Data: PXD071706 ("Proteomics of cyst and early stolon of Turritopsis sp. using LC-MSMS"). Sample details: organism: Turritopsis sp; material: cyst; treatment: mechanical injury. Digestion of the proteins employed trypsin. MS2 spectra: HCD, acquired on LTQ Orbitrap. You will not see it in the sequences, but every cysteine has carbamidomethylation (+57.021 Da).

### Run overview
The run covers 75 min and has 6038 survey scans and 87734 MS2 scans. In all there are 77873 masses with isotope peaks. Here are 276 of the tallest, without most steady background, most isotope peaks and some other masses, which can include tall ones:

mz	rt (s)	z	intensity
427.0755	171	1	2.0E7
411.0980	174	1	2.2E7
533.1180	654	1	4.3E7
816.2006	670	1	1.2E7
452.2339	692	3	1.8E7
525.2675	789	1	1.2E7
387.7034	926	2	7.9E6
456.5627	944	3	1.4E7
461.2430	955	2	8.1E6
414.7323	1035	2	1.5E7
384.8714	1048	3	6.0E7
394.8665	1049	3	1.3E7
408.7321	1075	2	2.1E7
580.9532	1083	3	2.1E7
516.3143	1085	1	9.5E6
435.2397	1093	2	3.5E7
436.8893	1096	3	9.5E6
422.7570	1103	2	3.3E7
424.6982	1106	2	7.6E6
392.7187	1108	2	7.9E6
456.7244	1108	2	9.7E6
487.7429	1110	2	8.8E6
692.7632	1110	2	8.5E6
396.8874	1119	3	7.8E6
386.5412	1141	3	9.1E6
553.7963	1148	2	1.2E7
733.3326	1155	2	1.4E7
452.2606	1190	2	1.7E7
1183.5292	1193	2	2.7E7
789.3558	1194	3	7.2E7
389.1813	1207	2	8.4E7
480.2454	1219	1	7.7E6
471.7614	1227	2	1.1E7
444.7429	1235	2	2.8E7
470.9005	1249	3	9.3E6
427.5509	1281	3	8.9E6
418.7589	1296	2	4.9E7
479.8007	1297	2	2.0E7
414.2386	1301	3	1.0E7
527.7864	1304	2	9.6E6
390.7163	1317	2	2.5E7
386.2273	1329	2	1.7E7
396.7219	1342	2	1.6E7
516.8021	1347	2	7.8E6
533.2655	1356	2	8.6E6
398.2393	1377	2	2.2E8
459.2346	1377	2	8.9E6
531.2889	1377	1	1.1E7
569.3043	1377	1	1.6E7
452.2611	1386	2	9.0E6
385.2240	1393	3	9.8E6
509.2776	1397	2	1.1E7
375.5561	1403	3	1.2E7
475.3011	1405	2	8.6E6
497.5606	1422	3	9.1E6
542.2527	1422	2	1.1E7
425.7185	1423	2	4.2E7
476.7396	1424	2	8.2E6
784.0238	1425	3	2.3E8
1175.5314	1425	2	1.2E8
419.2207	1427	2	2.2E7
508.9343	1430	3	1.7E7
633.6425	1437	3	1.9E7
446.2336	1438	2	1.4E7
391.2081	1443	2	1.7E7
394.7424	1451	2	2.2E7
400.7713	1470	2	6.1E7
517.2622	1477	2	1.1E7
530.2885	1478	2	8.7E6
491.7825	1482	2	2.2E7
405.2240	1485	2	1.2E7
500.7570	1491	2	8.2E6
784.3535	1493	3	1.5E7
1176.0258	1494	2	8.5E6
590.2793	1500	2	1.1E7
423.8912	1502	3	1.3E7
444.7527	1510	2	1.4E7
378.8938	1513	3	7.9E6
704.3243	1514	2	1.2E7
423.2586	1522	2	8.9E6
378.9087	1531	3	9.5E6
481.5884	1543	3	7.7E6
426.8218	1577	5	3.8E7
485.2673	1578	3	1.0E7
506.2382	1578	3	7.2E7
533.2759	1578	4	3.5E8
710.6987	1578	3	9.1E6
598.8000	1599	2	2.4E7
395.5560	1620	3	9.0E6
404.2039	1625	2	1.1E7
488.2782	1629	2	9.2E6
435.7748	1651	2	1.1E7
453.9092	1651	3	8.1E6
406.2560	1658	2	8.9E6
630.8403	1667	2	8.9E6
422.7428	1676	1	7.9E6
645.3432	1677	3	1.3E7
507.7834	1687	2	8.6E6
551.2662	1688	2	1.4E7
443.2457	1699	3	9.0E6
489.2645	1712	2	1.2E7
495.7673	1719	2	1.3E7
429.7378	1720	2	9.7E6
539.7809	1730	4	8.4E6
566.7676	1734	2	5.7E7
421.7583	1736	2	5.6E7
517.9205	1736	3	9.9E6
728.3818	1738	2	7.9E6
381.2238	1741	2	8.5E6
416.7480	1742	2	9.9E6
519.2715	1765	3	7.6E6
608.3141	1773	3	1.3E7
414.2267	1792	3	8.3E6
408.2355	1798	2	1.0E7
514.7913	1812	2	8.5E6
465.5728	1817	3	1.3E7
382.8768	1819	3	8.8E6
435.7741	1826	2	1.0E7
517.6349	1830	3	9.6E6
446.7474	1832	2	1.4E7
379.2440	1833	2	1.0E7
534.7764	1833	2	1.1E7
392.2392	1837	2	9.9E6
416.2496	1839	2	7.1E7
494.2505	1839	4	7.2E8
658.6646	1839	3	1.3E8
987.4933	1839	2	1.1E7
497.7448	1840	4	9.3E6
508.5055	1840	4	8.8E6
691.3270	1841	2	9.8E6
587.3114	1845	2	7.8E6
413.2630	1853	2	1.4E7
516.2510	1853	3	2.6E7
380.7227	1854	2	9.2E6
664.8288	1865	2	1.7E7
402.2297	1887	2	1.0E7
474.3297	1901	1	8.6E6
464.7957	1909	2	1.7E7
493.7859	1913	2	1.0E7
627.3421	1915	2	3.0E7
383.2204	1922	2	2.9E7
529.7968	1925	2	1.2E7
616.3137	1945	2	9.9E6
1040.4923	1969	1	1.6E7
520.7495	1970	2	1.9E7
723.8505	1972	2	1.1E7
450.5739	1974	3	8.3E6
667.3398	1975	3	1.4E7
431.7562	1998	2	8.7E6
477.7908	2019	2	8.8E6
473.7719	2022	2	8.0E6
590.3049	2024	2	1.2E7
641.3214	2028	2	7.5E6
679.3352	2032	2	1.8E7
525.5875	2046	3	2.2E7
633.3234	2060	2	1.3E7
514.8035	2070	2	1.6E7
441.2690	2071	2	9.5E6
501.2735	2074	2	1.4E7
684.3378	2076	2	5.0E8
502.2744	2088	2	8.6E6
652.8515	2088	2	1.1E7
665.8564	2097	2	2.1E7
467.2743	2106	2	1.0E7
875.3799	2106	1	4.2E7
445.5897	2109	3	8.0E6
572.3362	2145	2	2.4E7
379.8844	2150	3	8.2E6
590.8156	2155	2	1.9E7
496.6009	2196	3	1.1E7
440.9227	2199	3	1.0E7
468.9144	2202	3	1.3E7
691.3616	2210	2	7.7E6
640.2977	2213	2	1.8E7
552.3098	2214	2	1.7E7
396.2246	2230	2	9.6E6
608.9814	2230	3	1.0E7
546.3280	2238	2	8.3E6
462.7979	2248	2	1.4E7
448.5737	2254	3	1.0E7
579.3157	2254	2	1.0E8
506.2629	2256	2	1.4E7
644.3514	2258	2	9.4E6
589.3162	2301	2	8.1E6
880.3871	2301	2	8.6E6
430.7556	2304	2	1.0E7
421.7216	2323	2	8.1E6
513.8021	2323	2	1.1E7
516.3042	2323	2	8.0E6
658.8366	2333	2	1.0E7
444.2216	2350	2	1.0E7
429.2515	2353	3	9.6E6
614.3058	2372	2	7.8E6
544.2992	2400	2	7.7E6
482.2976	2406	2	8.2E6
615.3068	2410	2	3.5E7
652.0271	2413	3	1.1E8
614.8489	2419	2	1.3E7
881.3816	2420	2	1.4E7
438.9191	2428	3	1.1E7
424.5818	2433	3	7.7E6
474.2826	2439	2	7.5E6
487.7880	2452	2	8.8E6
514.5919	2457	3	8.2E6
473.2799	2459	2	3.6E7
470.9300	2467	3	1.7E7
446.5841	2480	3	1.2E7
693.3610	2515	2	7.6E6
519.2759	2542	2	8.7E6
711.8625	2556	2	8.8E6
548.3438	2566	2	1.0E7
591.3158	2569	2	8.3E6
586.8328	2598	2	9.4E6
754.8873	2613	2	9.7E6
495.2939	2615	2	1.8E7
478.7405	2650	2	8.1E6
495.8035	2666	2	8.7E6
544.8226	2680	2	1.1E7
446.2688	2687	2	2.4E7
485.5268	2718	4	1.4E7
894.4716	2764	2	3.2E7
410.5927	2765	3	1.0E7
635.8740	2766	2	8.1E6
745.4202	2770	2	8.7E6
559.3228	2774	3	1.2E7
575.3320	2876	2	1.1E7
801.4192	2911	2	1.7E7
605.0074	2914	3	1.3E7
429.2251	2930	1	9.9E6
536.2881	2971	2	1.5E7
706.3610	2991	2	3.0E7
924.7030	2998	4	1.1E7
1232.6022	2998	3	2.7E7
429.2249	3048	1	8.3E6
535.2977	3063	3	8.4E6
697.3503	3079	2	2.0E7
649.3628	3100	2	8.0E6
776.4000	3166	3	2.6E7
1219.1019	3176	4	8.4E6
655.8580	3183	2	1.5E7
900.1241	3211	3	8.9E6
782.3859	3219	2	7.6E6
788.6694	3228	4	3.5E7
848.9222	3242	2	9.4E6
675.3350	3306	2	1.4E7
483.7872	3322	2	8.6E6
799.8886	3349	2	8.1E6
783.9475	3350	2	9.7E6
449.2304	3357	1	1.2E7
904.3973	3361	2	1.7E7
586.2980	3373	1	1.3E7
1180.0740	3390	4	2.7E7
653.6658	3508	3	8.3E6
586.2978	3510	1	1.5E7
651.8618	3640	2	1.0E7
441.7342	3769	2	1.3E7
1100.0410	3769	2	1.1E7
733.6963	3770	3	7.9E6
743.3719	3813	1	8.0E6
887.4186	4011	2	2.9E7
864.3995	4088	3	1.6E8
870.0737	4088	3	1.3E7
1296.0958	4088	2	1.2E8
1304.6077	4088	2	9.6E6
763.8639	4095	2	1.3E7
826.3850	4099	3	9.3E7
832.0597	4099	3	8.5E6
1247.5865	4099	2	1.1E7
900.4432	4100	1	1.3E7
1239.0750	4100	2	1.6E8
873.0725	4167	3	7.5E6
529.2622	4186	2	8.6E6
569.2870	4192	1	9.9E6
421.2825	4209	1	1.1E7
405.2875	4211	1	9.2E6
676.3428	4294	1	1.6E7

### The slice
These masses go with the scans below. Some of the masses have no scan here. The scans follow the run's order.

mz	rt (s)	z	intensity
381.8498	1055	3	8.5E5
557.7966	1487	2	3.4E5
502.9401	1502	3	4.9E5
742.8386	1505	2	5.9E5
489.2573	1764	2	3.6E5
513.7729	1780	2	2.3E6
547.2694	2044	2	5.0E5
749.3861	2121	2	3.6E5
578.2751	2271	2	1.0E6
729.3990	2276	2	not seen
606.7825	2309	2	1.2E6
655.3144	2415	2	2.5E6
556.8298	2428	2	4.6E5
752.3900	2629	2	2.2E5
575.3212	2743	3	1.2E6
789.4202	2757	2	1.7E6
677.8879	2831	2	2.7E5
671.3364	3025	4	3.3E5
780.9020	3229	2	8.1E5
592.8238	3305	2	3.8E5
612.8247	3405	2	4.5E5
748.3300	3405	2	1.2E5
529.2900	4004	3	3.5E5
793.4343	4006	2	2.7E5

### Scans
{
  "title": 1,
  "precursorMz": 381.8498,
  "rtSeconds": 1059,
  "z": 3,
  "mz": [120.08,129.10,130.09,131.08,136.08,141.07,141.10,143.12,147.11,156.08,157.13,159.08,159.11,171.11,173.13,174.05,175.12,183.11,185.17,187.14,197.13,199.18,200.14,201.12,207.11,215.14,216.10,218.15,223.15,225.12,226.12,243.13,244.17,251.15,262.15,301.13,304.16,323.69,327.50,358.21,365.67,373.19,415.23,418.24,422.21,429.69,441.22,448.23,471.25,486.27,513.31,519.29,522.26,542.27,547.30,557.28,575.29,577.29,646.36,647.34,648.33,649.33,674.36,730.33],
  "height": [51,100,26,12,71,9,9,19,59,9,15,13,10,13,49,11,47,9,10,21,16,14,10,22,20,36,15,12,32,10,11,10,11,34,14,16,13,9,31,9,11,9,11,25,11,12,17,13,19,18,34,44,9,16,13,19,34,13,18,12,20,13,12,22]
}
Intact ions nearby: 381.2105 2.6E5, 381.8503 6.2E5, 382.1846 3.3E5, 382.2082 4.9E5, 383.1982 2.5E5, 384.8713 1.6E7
Fragment assignments:
136.08  imm. Y
175.12  y1
301.13  b2
304.16  y2
327.50  y8 3+
365.67  y6 2+
422.21  y7 2+
441.22  y3
542.27  y4
730.33  y6
Proposed peptide: YHLGMTHER (prob. 0.99)

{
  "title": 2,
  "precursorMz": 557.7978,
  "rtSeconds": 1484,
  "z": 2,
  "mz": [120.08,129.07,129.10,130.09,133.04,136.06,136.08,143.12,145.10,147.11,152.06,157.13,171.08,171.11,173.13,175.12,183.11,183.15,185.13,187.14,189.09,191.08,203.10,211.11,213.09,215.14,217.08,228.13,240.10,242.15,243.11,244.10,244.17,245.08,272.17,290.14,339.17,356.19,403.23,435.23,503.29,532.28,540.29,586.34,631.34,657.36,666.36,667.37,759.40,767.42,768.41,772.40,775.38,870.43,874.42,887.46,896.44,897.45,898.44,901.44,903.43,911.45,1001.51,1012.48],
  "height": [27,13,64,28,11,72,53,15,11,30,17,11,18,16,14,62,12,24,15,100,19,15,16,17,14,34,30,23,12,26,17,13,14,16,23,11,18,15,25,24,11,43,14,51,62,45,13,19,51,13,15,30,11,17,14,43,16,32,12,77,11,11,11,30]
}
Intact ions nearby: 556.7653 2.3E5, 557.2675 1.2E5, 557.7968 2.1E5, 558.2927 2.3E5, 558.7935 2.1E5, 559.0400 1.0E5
Fragment assignments:
175.12  y1
211.11  b2-NH3
228.13  b2
290.14  y2
339.17  b3-NH3
356.19  b3
403.23  y3
435.23  y7-H2O 2+
532.28  y4
631.34  y5
759.40  y6
870.43  y7-NH3
887.46  y7
1001.51  y8
Proposed peptide: LNQQVEIDR (prob. 0.99)

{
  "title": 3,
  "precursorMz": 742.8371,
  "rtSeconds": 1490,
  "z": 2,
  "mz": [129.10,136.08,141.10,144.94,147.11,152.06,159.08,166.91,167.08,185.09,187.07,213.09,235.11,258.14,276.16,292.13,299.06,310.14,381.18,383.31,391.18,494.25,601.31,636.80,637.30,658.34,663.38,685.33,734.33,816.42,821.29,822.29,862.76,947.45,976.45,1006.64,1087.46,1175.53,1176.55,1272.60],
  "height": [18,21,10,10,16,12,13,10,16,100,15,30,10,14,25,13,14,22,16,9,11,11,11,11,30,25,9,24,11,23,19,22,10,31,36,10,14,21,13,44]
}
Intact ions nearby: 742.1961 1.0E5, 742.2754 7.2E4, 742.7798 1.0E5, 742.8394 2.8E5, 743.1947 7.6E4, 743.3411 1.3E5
Fragment assignments:
129.10  y1-H2O
147.11  y1
159.08  int. SA
185.09  a2
213.09  b2
258.14  y2-H2O
276.16  y2
292.13  b3-H2O
310.14  b3
381.18  b4
391.18  y3
601.31  y5
636.80  y12 2+
658.34  y6
685.33  y13 2+
734.33  parent-NH3 2+
816.42  y8
976.45  y9
1087.46  y10-NH3
1175.53  y11
1272.60  y12
Proposed peptide: DPPAQCSAGPIDEK (prob. 0.99)

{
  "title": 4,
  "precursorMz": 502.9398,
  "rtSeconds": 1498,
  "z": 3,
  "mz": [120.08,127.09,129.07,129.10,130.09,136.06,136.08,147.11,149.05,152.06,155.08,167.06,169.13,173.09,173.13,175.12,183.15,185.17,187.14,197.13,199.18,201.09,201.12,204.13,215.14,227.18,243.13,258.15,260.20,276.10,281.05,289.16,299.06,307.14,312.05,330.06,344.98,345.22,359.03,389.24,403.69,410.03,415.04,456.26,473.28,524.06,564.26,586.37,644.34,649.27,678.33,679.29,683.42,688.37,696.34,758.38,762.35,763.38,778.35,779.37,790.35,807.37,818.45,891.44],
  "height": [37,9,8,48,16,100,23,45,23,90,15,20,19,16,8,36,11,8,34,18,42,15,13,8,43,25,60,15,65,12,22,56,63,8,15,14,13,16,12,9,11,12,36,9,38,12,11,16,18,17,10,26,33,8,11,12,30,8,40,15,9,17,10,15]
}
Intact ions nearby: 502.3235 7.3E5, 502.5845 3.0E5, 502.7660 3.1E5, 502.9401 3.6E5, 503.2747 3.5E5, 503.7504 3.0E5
Fragment assignments:
175.12  y1
345.22  y3
403.69  b7-H2O 2+
456.26  y4-NH3
473.28  y4
586.37  y5
683.42  y6
696.34  b6
807.37  b7-NH3
Proposed peptide: QTLHSEQPLQVAR (prob. 0.90)

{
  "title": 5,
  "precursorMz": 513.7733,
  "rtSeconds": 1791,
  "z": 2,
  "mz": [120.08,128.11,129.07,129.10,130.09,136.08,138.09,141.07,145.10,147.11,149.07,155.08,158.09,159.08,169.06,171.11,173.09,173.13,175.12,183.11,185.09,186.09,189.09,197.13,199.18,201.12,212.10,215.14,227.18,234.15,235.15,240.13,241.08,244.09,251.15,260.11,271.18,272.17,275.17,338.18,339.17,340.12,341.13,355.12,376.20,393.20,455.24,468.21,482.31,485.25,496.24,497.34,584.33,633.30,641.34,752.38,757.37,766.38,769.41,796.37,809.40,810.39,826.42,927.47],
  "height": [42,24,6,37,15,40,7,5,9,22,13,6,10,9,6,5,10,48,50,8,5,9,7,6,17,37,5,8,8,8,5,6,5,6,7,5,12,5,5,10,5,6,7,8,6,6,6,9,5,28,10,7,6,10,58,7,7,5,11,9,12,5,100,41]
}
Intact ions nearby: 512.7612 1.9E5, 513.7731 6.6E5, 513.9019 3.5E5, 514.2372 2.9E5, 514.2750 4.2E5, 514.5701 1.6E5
Fragment assignments:
120.08  imm. F
136.08  imm. Y
141.07  int. TG-H2O
158.09  y1-NH3
159.08  int. TG
173.13  a2
175.12  y1
183.11  b2-H2O
186.09  int. GQ
201.12  b2
240.13  b3-H2O
338.18  y2
455.24  y8-H2O 2+
485.25  y3
641.34  y5
752.38  y6-NH3
809.40  y7-NH3
826.42  y7
927.47  y8
Proposed peptide: VTGQGVFYR (prob. 0.99)

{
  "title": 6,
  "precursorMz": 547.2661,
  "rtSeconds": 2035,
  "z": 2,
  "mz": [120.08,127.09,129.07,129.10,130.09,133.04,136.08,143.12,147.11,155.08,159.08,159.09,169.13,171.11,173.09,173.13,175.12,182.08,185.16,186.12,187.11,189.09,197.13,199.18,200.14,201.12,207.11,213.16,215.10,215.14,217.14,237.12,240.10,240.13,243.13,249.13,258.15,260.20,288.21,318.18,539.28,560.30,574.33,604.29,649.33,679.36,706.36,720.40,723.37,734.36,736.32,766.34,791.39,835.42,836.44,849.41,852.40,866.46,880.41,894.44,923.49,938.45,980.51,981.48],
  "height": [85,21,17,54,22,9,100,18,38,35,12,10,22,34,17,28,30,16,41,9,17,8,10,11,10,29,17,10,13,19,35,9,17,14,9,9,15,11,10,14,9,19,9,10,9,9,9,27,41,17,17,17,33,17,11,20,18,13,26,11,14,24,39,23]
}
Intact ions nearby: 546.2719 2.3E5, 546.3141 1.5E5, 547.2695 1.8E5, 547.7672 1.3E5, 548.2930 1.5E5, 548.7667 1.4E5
Fragment assignments:
120.08  imm. F
127.09  a2
133.04  imm. C(cam)
155.08  b2
175.12  y1
574.33  y5
734.36  y6
791.39  y7
938.45  y8
Proposed peptide: GPFGCLTNAR as its M+1 isotope (prob. 0.80)

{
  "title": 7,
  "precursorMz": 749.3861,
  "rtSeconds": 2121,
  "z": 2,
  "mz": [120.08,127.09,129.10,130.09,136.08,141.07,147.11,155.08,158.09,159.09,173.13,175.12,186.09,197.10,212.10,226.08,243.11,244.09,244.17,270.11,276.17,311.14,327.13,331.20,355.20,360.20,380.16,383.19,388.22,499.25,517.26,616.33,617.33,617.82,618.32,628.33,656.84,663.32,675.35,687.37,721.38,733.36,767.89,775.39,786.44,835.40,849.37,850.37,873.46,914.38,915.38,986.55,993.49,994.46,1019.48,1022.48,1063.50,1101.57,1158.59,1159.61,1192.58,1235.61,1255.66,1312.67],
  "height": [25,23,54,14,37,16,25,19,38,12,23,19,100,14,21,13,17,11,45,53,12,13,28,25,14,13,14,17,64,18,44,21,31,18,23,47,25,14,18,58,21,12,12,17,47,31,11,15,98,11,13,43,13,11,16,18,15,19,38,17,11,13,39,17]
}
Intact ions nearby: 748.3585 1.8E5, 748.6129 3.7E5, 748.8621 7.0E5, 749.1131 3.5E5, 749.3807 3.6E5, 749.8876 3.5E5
Fragment assignments:
127.09  int. GP-CO
129.10  y1-H2O
130.09  y1-NH3
147.11  y1
155.08  int. GP
158.09  a2
186.09  b2
212.10  int. GPG
226.08  b3-NH3
243.11  b3
270.11  int. PGD
327.13  int. GPGD
331.20  y3
380.16  b5-NH3
383.19  int. PGDL
388.22  y4
499.25  y5-H2O
517.26  y5
616.33  y6
628.33  y13 2+
656.84  y14 2+
687.37  y7
786.44  y8
873.46  y9
986.55  y10
1101.57  y11
1158.59  y12
1255.66  y13
1312.67  y14
Proposed peptide: NAGPGDLSVAVEGPSK (prob. 0.99)

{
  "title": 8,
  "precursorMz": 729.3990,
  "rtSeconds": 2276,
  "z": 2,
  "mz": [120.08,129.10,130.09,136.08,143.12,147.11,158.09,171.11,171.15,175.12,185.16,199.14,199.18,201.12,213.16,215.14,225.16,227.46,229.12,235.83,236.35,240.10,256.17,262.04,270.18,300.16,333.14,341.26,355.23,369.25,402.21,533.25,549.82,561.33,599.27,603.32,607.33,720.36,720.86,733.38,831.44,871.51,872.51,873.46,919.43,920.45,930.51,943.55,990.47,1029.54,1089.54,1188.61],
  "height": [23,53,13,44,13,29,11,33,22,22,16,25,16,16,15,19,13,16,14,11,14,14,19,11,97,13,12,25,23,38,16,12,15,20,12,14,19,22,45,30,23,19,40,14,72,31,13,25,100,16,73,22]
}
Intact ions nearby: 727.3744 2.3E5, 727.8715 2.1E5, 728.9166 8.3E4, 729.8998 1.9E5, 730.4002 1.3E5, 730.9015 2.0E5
Fragment assignments:
129.10  y1-H2O
130.09  y1-NH3
143.12  a2
147.11  y1
171.11  b2
171.15  int. VV-CO
199.14  int. VV
215.14  int. TL
256.17  int. GVV
270.18  b3
341.26  a4
355.23  int. GVVV
369.25  b4
561.33  y5
733.38  y7
919.43  y9
990.47  y10
1089.54  y11
1188.61  y12
Proposed peptide: IGVVVAGEGDAETLK (prob. 0.99)

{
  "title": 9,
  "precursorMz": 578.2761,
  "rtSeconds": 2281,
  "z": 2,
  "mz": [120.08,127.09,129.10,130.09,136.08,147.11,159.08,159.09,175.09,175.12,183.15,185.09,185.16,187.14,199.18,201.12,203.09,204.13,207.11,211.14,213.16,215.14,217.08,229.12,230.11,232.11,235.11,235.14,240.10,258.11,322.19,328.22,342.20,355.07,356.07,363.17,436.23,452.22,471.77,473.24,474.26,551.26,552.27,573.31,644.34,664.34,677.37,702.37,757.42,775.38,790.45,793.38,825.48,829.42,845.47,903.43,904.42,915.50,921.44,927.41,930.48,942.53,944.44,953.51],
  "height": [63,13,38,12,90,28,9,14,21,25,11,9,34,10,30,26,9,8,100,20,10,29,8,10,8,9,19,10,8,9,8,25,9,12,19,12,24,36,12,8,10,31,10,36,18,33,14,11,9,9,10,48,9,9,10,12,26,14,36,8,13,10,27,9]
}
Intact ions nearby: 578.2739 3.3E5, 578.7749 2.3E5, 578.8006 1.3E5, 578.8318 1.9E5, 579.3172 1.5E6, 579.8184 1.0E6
Fragment assignments:
120.08  imm. F
175.12  y1
207.11  a2
235.11  b2
322.19  y2
363.17  b3
436.23  y3
452.22  y7-H2O 2+
551.26  y4
664.34  y5
775.38  y6-H2O
793.38  y6
903.43  y7-H2O
904.42  y7-NH3
921.44  y7
Proposed peptide: SFQEIDNFR (prob. 0.99)

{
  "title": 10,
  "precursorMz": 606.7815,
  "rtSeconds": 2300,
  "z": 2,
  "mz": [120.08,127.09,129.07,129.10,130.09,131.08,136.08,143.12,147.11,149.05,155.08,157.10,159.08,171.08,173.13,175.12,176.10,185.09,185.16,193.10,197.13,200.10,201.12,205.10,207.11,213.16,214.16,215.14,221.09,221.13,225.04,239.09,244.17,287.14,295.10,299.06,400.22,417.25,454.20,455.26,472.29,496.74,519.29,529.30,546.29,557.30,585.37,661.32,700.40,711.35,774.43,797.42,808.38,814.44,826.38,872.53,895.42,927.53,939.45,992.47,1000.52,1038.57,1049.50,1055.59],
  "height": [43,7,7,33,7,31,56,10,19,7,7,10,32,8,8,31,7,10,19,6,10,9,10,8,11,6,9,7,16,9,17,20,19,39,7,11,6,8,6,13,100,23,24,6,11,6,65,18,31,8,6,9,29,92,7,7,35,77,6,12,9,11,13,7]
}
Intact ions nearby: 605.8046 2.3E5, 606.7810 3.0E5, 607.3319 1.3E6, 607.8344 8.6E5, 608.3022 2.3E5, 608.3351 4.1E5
Fragment assignments:
120.08  imm. F
136.08  imm. Y
175.12  y1
193.10  a2
287.14  y2-NH3
400.22  y3-NH3
417.25  y3
496.74  y8 2+
546.29  y4
661.32  y5
808.38  y6
895.42  y7
992.47  y8
1049.50  y9
Proposed peptide: YGPSFDEIER (prob. 0.99)

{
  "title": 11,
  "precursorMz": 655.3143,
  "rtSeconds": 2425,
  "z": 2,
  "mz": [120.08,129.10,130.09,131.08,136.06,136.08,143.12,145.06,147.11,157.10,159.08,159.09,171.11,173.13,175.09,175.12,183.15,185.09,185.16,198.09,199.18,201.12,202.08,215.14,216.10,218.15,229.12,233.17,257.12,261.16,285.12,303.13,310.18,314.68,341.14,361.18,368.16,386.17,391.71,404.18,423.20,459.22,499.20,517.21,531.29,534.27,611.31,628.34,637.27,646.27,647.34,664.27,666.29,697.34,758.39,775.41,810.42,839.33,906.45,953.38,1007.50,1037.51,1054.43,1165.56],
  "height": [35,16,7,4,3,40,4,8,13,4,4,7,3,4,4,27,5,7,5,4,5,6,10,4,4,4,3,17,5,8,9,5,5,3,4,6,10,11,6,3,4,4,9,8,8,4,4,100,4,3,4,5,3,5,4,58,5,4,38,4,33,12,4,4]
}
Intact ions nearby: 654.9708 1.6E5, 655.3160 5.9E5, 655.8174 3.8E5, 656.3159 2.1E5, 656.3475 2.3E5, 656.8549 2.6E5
Fragment assignments:
120.08  imm. F
131.08  int. GT-CO
143.12  int. GI-CO
145.06  b2
159.08  int. GT
171.11  int. GI
175.12  y1
198.09  int. GGT-H2O
202.08  b3
216.10  int. GGT
285.12  b4-H2O
303.13  b4
314.68  y6 2+
361.18  y3
386.17  b5-H2O
404.18  b5
517.21  b6-H2O
531.29  y5
611.31  y6-NH3
628.34  y6
664.27  b7-H2O
758.39  y7-NH3
775.41  y7
906.45  y8
1007.50  y9
Proposed peptide: SGGTTMFPGIADR (prob. 0.99)

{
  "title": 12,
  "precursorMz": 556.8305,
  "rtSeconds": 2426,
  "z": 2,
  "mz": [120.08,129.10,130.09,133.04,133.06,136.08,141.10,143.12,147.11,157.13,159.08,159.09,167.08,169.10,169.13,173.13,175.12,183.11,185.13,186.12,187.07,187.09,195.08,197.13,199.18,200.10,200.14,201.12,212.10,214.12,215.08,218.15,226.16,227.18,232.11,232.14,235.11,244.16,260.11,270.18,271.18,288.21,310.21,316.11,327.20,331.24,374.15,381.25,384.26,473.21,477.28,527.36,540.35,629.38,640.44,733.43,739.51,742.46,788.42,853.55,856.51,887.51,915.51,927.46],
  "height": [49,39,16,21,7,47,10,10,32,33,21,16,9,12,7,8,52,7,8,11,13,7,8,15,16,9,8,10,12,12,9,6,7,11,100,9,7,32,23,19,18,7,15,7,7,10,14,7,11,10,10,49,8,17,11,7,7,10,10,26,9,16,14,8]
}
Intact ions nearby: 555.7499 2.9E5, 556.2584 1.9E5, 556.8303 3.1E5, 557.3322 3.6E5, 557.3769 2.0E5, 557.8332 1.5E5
Fragment assignments:
129.10  y1-H2O
130.09  y1-NH3
133.04  a1
147.11  y1
200.14  y2-H2O
201.12  y2-NH3
218.15  y2
232.11  a2
260.11  b2
310.21  int. VIP
327.20  int. NVI
331.24  y3
374.15  b3
381.25  int. PVIA
473.21  b4
527.36  y5
640.44  y6
739.51  y7
853.55  y8
Proposed peptide: CVNVIPVIAK (prob. 0.99)

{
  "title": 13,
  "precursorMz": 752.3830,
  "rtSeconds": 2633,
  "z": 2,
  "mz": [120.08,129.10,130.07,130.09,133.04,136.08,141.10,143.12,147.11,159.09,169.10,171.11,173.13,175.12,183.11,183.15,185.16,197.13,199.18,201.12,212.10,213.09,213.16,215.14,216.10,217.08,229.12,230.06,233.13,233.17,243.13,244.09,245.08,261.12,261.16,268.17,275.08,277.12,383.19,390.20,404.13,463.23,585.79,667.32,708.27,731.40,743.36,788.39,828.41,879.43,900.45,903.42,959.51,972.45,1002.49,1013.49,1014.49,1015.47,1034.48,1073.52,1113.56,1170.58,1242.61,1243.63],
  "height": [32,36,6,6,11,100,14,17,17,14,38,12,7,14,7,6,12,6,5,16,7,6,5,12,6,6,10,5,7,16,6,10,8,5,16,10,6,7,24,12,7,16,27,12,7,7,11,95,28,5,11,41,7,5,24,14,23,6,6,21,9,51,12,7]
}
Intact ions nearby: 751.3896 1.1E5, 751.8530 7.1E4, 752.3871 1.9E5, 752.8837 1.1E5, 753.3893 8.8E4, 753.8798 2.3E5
Fragment assignments:
136.08  imm. Y
141.10  int. PA-CO
143.12  a2
169.10  int. PA
171.11  b2
175.12  y1
201.12  int. LD-CO
213.09  int. DP
229.12  int. LD
233.13  int. YP-CO
261.12  int. YP
268.17  int. PAV
383.19  int. PAVD
463.23  y4
585.79  y11 2+
667.32  y12 2+
788.39  y7
903.42  y8
1002.49  y9
1073.52  y10
1170.58  y11
1242.61  b12
Proposed peptide: GIYPAVDPLDSNSR (prob. 0.99)

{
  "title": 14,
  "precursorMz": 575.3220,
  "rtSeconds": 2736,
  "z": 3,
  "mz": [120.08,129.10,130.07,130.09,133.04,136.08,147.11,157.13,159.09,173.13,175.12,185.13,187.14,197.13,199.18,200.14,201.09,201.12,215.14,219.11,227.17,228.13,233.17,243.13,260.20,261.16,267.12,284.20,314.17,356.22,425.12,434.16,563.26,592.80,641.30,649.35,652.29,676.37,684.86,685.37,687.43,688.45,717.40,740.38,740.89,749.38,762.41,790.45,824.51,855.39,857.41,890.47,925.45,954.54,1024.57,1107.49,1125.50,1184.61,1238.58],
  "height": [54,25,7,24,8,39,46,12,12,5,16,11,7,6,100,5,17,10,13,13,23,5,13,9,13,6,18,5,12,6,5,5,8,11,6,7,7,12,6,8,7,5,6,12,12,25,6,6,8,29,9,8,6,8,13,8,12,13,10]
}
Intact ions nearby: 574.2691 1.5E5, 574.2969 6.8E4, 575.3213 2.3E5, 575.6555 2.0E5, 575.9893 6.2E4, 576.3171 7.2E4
Fragment assignments:
129.10  y1-H2O
130.09  y1-NH3
133.04  imm. C(cam)
147.11  y1
157.13  int. AL-CO
173.13  int. SI-CO
185.13  int. AL
187.14  y3 2+
199.18  a2
200.14  int. IN-CO
201.09  int. EA
201.12  int. SI
215.14  int. IE-CO
227.17  b2
228.13  int. IN
243.13  int. IE
260.20  y2
314.17  int. IEA
356.22  b3
592.80  y10 2+
649.35  y11 2+
676.37  y12-NH3 2+
684.86  y12 2+
685.37  y12 2+ 13C
687.43  y6
740.38  y13-H2O 2+
749.38  y13 2+
824.51  y7
1024.57  y9
1184.61  y10
Proposed peptide: LIEALCAEHSINLLK (prob. 0.99)

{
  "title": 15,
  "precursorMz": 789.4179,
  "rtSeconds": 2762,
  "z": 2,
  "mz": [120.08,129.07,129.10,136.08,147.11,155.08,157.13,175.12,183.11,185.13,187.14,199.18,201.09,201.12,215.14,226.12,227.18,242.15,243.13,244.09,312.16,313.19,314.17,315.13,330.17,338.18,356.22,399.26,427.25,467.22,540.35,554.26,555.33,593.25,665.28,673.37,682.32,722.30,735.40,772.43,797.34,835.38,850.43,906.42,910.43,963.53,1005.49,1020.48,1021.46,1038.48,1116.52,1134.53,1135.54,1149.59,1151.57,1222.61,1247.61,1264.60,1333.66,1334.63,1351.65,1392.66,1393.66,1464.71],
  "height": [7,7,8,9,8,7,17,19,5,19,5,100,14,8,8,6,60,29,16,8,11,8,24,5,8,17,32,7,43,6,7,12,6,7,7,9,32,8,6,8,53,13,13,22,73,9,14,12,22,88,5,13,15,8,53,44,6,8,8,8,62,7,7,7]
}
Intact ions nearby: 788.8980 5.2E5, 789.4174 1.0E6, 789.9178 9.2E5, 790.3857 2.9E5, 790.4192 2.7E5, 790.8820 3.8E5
Fragment assignments:
136.08  imm. Y
157.13  int. AL-CO
175.12  y1
185.13  int. AL
199.18  a2
201.09  int. EA
215.14  int. IE-CO
227.18  b2
242.15  int. LQ
243.13  int. IE
244.09  int. DQ
314.17  int. IEA
338.18  y2
356.22  b3
399.26  a4
427.25  b4
467.22  y3
554.26  y4
682.32  y5
797.34  y6
910.43  y7
1020.48  y8-H2O
1021.46  y8-NH3
1038.48  y8
1151.57  y9
1222.61  y10
1334.63  y11-NH3
1351.65  y11
Proposed peptide: LIEALQLDQSEYR (prob. 0.99)

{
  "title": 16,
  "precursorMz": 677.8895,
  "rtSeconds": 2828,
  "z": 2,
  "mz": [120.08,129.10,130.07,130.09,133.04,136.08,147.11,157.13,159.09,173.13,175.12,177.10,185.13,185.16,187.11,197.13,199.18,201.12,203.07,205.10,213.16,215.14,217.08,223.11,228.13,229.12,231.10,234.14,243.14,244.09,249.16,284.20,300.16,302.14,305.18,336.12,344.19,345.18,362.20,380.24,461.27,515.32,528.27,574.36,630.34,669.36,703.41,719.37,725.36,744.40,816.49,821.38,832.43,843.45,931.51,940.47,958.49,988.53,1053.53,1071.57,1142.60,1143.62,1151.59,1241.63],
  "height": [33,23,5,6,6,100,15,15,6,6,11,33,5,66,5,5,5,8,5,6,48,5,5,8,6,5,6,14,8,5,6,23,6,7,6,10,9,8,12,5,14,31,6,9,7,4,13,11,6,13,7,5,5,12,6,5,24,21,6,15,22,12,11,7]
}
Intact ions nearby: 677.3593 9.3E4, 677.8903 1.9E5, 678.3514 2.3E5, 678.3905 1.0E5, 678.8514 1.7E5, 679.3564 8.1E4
Fragment assignments:
129.10  y1-H2O
130.09  y1-NH3
147.11  y1
185.16  a2
213.16  b2
234.14  y2
284.20  b3
300.16  int. AID
305.18  y3
515.32  y5
630.34  y6
669.36  parent-NH3 2+
744.40  y7
843.45  y8
940.47  y9-H2O
958.49  y9
1071.57  y10
1142.60  y11
Proposed peptide: VIAIDVNDPLASK (prob. 0.99)

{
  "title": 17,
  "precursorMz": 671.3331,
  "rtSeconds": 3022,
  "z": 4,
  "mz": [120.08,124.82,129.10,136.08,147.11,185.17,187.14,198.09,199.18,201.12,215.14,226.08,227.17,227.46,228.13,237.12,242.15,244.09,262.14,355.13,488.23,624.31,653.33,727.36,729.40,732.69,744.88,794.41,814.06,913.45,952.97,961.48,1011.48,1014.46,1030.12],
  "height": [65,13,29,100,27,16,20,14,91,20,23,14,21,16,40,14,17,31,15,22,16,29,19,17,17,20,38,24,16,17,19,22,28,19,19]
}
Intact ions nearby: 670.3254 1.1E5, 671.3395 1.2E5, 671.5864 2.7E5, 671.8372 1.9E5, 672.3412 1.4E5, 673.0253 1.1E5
Fragment assignments:
129.10  y1-H2O
136.08  imm. Y
147.11  y1
199.18  a2
227.17  b2
242.15  int. IQ
244.09  int. QD
262.14  y2
488.23  y4
624.31  y11 2+
744.88  y13 2+
794.41  y14 2+
952.97  y17-NH3 2+
961.48  y17 2+
1011.48  y9
Proposed peptide: LIQDQYGNYVIQHVLEHGSPEDK (prob. 0.90)

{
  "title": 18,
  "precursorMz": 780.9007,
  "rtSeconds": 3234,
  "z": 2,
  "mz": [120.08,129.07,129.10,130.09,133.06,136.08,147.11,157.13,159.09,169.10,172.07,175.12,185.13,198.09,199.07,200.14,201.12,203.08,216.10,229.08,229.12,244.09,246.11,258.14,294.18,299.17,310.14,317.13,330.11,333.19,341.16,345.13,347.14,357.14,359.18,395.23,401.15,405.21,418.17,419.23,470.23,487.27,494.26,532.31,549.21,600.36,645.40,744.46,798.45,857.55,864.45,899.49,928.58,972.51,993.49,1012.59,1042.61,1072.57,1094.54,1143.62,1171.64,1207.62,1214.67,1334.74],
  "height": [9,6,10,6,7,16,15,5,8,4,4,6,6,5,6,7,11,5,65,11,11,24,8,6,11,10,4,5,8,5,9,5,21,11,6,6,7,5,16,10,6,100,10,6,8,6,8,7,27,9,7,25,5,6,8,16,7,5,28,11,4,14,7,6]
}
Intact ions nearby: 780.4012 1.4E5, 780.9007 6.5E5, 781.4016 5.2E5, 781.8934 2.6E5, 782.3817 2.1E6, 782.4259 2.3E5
Fragment assignments:
129.10  y1-H2O
130.09  y1-NH3
147.11  y1
159.09  imm. W
198.09  b2-H2O
199.07  b2-NH3
216.10  b2
299.17  int. NLA
333.19  y2
341.16  int. PGW
487.27  y4
600.36  y5
798.45  y7
899.49  y8
Proposed peptide: TNLAMMTPTLPGWK (prob. 0.99)

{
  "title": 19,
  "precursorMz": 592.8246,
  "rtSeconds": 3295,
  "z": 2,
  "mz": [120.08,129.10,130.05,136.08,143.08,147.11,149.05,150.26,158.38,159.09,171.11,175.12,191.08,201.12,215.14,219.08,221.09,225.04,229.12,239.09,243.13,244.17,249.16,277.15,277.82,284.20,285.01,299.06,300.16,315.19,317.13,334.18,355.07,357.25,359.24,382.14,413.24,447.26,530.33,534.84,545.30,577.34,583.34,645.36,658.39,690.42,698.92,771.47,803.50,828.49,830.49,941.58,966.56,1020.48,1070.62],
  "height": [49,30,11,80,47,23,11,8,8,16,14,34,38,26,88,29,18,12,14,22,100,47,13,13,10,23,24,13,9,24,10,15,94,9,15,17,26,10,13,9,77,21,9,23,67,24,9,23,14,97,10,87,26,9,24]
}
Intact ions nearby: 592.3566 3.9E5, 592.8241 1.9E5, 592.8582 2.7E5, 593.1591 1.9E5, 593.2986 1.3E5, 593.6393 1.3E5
Fragment assignments:
129.10  y1-H2O
136.08  imm. Y
147.11  y1
191.08  a2
219.08  b2
244.17  y2
284.20  int. LLG
334.18  int. LGY
357.25  y3
382.14  b3
577.34  y5
690.42  y6
803.50  y7
966.56  y8
Proposed peptide: SMYLLGYIPK (prob. 0.99)

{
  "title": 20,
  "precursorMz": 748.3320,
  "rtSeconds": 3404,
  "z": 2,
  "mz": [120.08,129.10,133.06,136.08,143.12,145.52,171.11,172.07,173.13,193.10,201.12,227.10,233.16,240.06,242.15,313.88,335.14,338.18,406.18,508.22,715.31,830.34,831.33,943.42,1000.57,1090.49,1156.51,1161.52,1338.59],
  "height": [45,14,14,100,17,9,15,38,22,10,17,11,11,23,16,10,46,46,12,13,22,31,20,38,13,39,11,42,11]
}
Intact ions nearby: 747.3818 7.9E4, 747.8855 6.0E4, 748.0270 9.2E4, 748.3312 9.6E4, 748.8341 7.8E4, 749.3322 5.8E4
Fragment assignments: none
Proposed peptide: unknown

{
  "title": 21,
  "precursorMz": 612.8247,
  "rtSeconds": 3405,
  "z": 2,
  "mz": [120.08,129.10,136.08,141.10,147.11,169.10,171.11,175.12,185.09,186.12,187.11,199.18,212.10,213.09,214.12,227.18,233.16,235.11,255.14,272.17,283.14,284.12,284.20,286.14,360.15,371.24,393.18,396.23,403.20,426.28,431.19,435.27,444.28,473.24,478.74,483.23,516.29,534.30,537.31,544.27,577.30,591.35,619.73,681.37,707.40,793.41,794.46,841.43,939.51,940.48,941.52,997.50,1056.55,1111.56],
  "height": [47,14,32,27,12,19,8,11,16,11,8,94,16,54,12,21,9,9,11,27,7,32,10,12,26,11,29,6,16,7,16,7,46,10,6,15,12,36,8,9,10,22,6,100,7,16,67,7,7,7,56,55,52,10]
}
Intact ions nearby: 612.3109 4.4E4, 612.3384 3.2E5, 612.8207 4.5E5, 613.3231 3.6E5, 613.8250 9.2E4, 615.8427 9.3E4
Fragment assignments:
120.08  imm. F
136.08  imm. Y
141.10  a2
169.10  b2
175.12  y1
185.09  int. PD-CO
213.09  int. PD
255.14  y2-NH3
272.17  y2
284.12  b3
360.15  int. PDF
371.24  y3
403.20  a4
431.19  b4
473.24  int. PDFL
516.29  a5
534.30  y4
544.27  b5
577.30  y9 2+
681.37  y5
794.46  y6
941.52  y7
1056.55  y8
Proposed peptide: APDFLFYVPR (prob. 0.99)

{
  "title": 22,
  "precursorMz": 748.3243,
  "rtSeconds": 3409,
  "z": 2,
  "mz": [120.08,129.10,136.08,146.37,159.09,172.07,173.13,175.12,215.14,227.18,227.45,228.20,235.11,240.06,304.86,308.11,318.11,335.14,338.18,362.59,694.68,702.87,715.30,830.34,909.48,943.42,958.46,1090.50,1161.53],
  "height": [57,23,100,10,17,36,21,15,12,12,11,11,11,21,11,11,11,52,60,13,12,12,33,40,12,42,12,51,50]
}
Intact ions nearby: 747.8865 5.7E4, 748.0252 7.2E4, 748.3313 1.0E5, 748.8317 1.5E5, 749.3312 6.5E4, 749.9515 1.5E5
Fragment assignments: none
Proposed peptide: not identified

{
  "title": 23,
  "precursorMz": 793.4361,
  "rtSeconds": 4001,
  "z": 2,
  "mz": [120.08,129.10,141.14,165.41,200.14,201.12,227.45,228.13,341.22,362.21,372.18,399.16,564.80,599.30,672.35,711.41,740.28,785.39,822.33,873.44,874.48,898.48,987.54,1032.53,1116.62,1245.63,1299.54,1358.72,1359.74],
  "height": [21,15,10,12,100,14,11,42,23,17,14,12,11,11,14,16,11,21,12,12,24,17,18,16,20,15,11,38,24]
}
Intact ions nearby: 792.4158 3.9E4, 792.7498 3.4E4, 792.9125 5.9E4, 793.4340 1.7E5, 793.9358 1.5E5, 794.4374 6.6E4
Fragment assignments:
129.10  y1-H2O
200.14  a2
228.13  b2
341.22  b3
362.21  y3
599.30  b5
711.41  y6
874.48  y7
1116.62  y9
1245.63  y10
1358.72  y11
Proposed peptide: NILEEIYHIVSQK (prob. 0.98)

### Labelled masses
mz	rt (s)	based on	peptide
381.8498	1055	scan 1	YHLGMTHER
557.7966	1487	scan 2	LNQQVEIDR
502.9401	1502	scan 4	QTLHSEQPLQVAR
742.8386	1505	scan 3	DPPAQCSAGPIDEK
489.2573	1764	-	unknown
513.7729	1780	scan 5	VTGQGVFYR
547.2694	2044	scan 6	GPFGCLTNAR as its M+1 isotope (uncertain)
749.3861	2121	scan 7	NAGPGDLSVAVEGPSK
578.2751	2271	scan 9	SFQEIDNFR
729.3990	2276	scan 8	IGVVVAGEGDAETLK
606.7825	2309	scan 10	YGPSFDEIER
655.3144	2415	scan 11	SGGTTMFPGIADR
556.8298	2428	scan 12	CVNVIPVIAK
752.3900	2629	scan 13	GIYPAVDPLDSNSR
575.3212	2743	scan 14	LIEALCAEHSINLLK
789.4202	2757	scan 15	LIEALQLDQSEYR
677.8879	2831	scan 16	VIAIDVNDPLASK
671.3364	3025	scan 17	LIQDQYGNYVIQHVLEHGSPEDK
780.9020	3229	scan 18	TNLAMMTPTLPGWK
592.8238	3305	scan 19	SMYLLGYIPK
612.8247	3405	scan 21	APDFLFYVPR
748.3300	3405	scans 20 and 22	unknown
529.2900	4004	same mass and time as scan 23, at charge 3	NILEEIYHIVSQK
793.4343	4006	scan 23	NILEEIYHIVSQK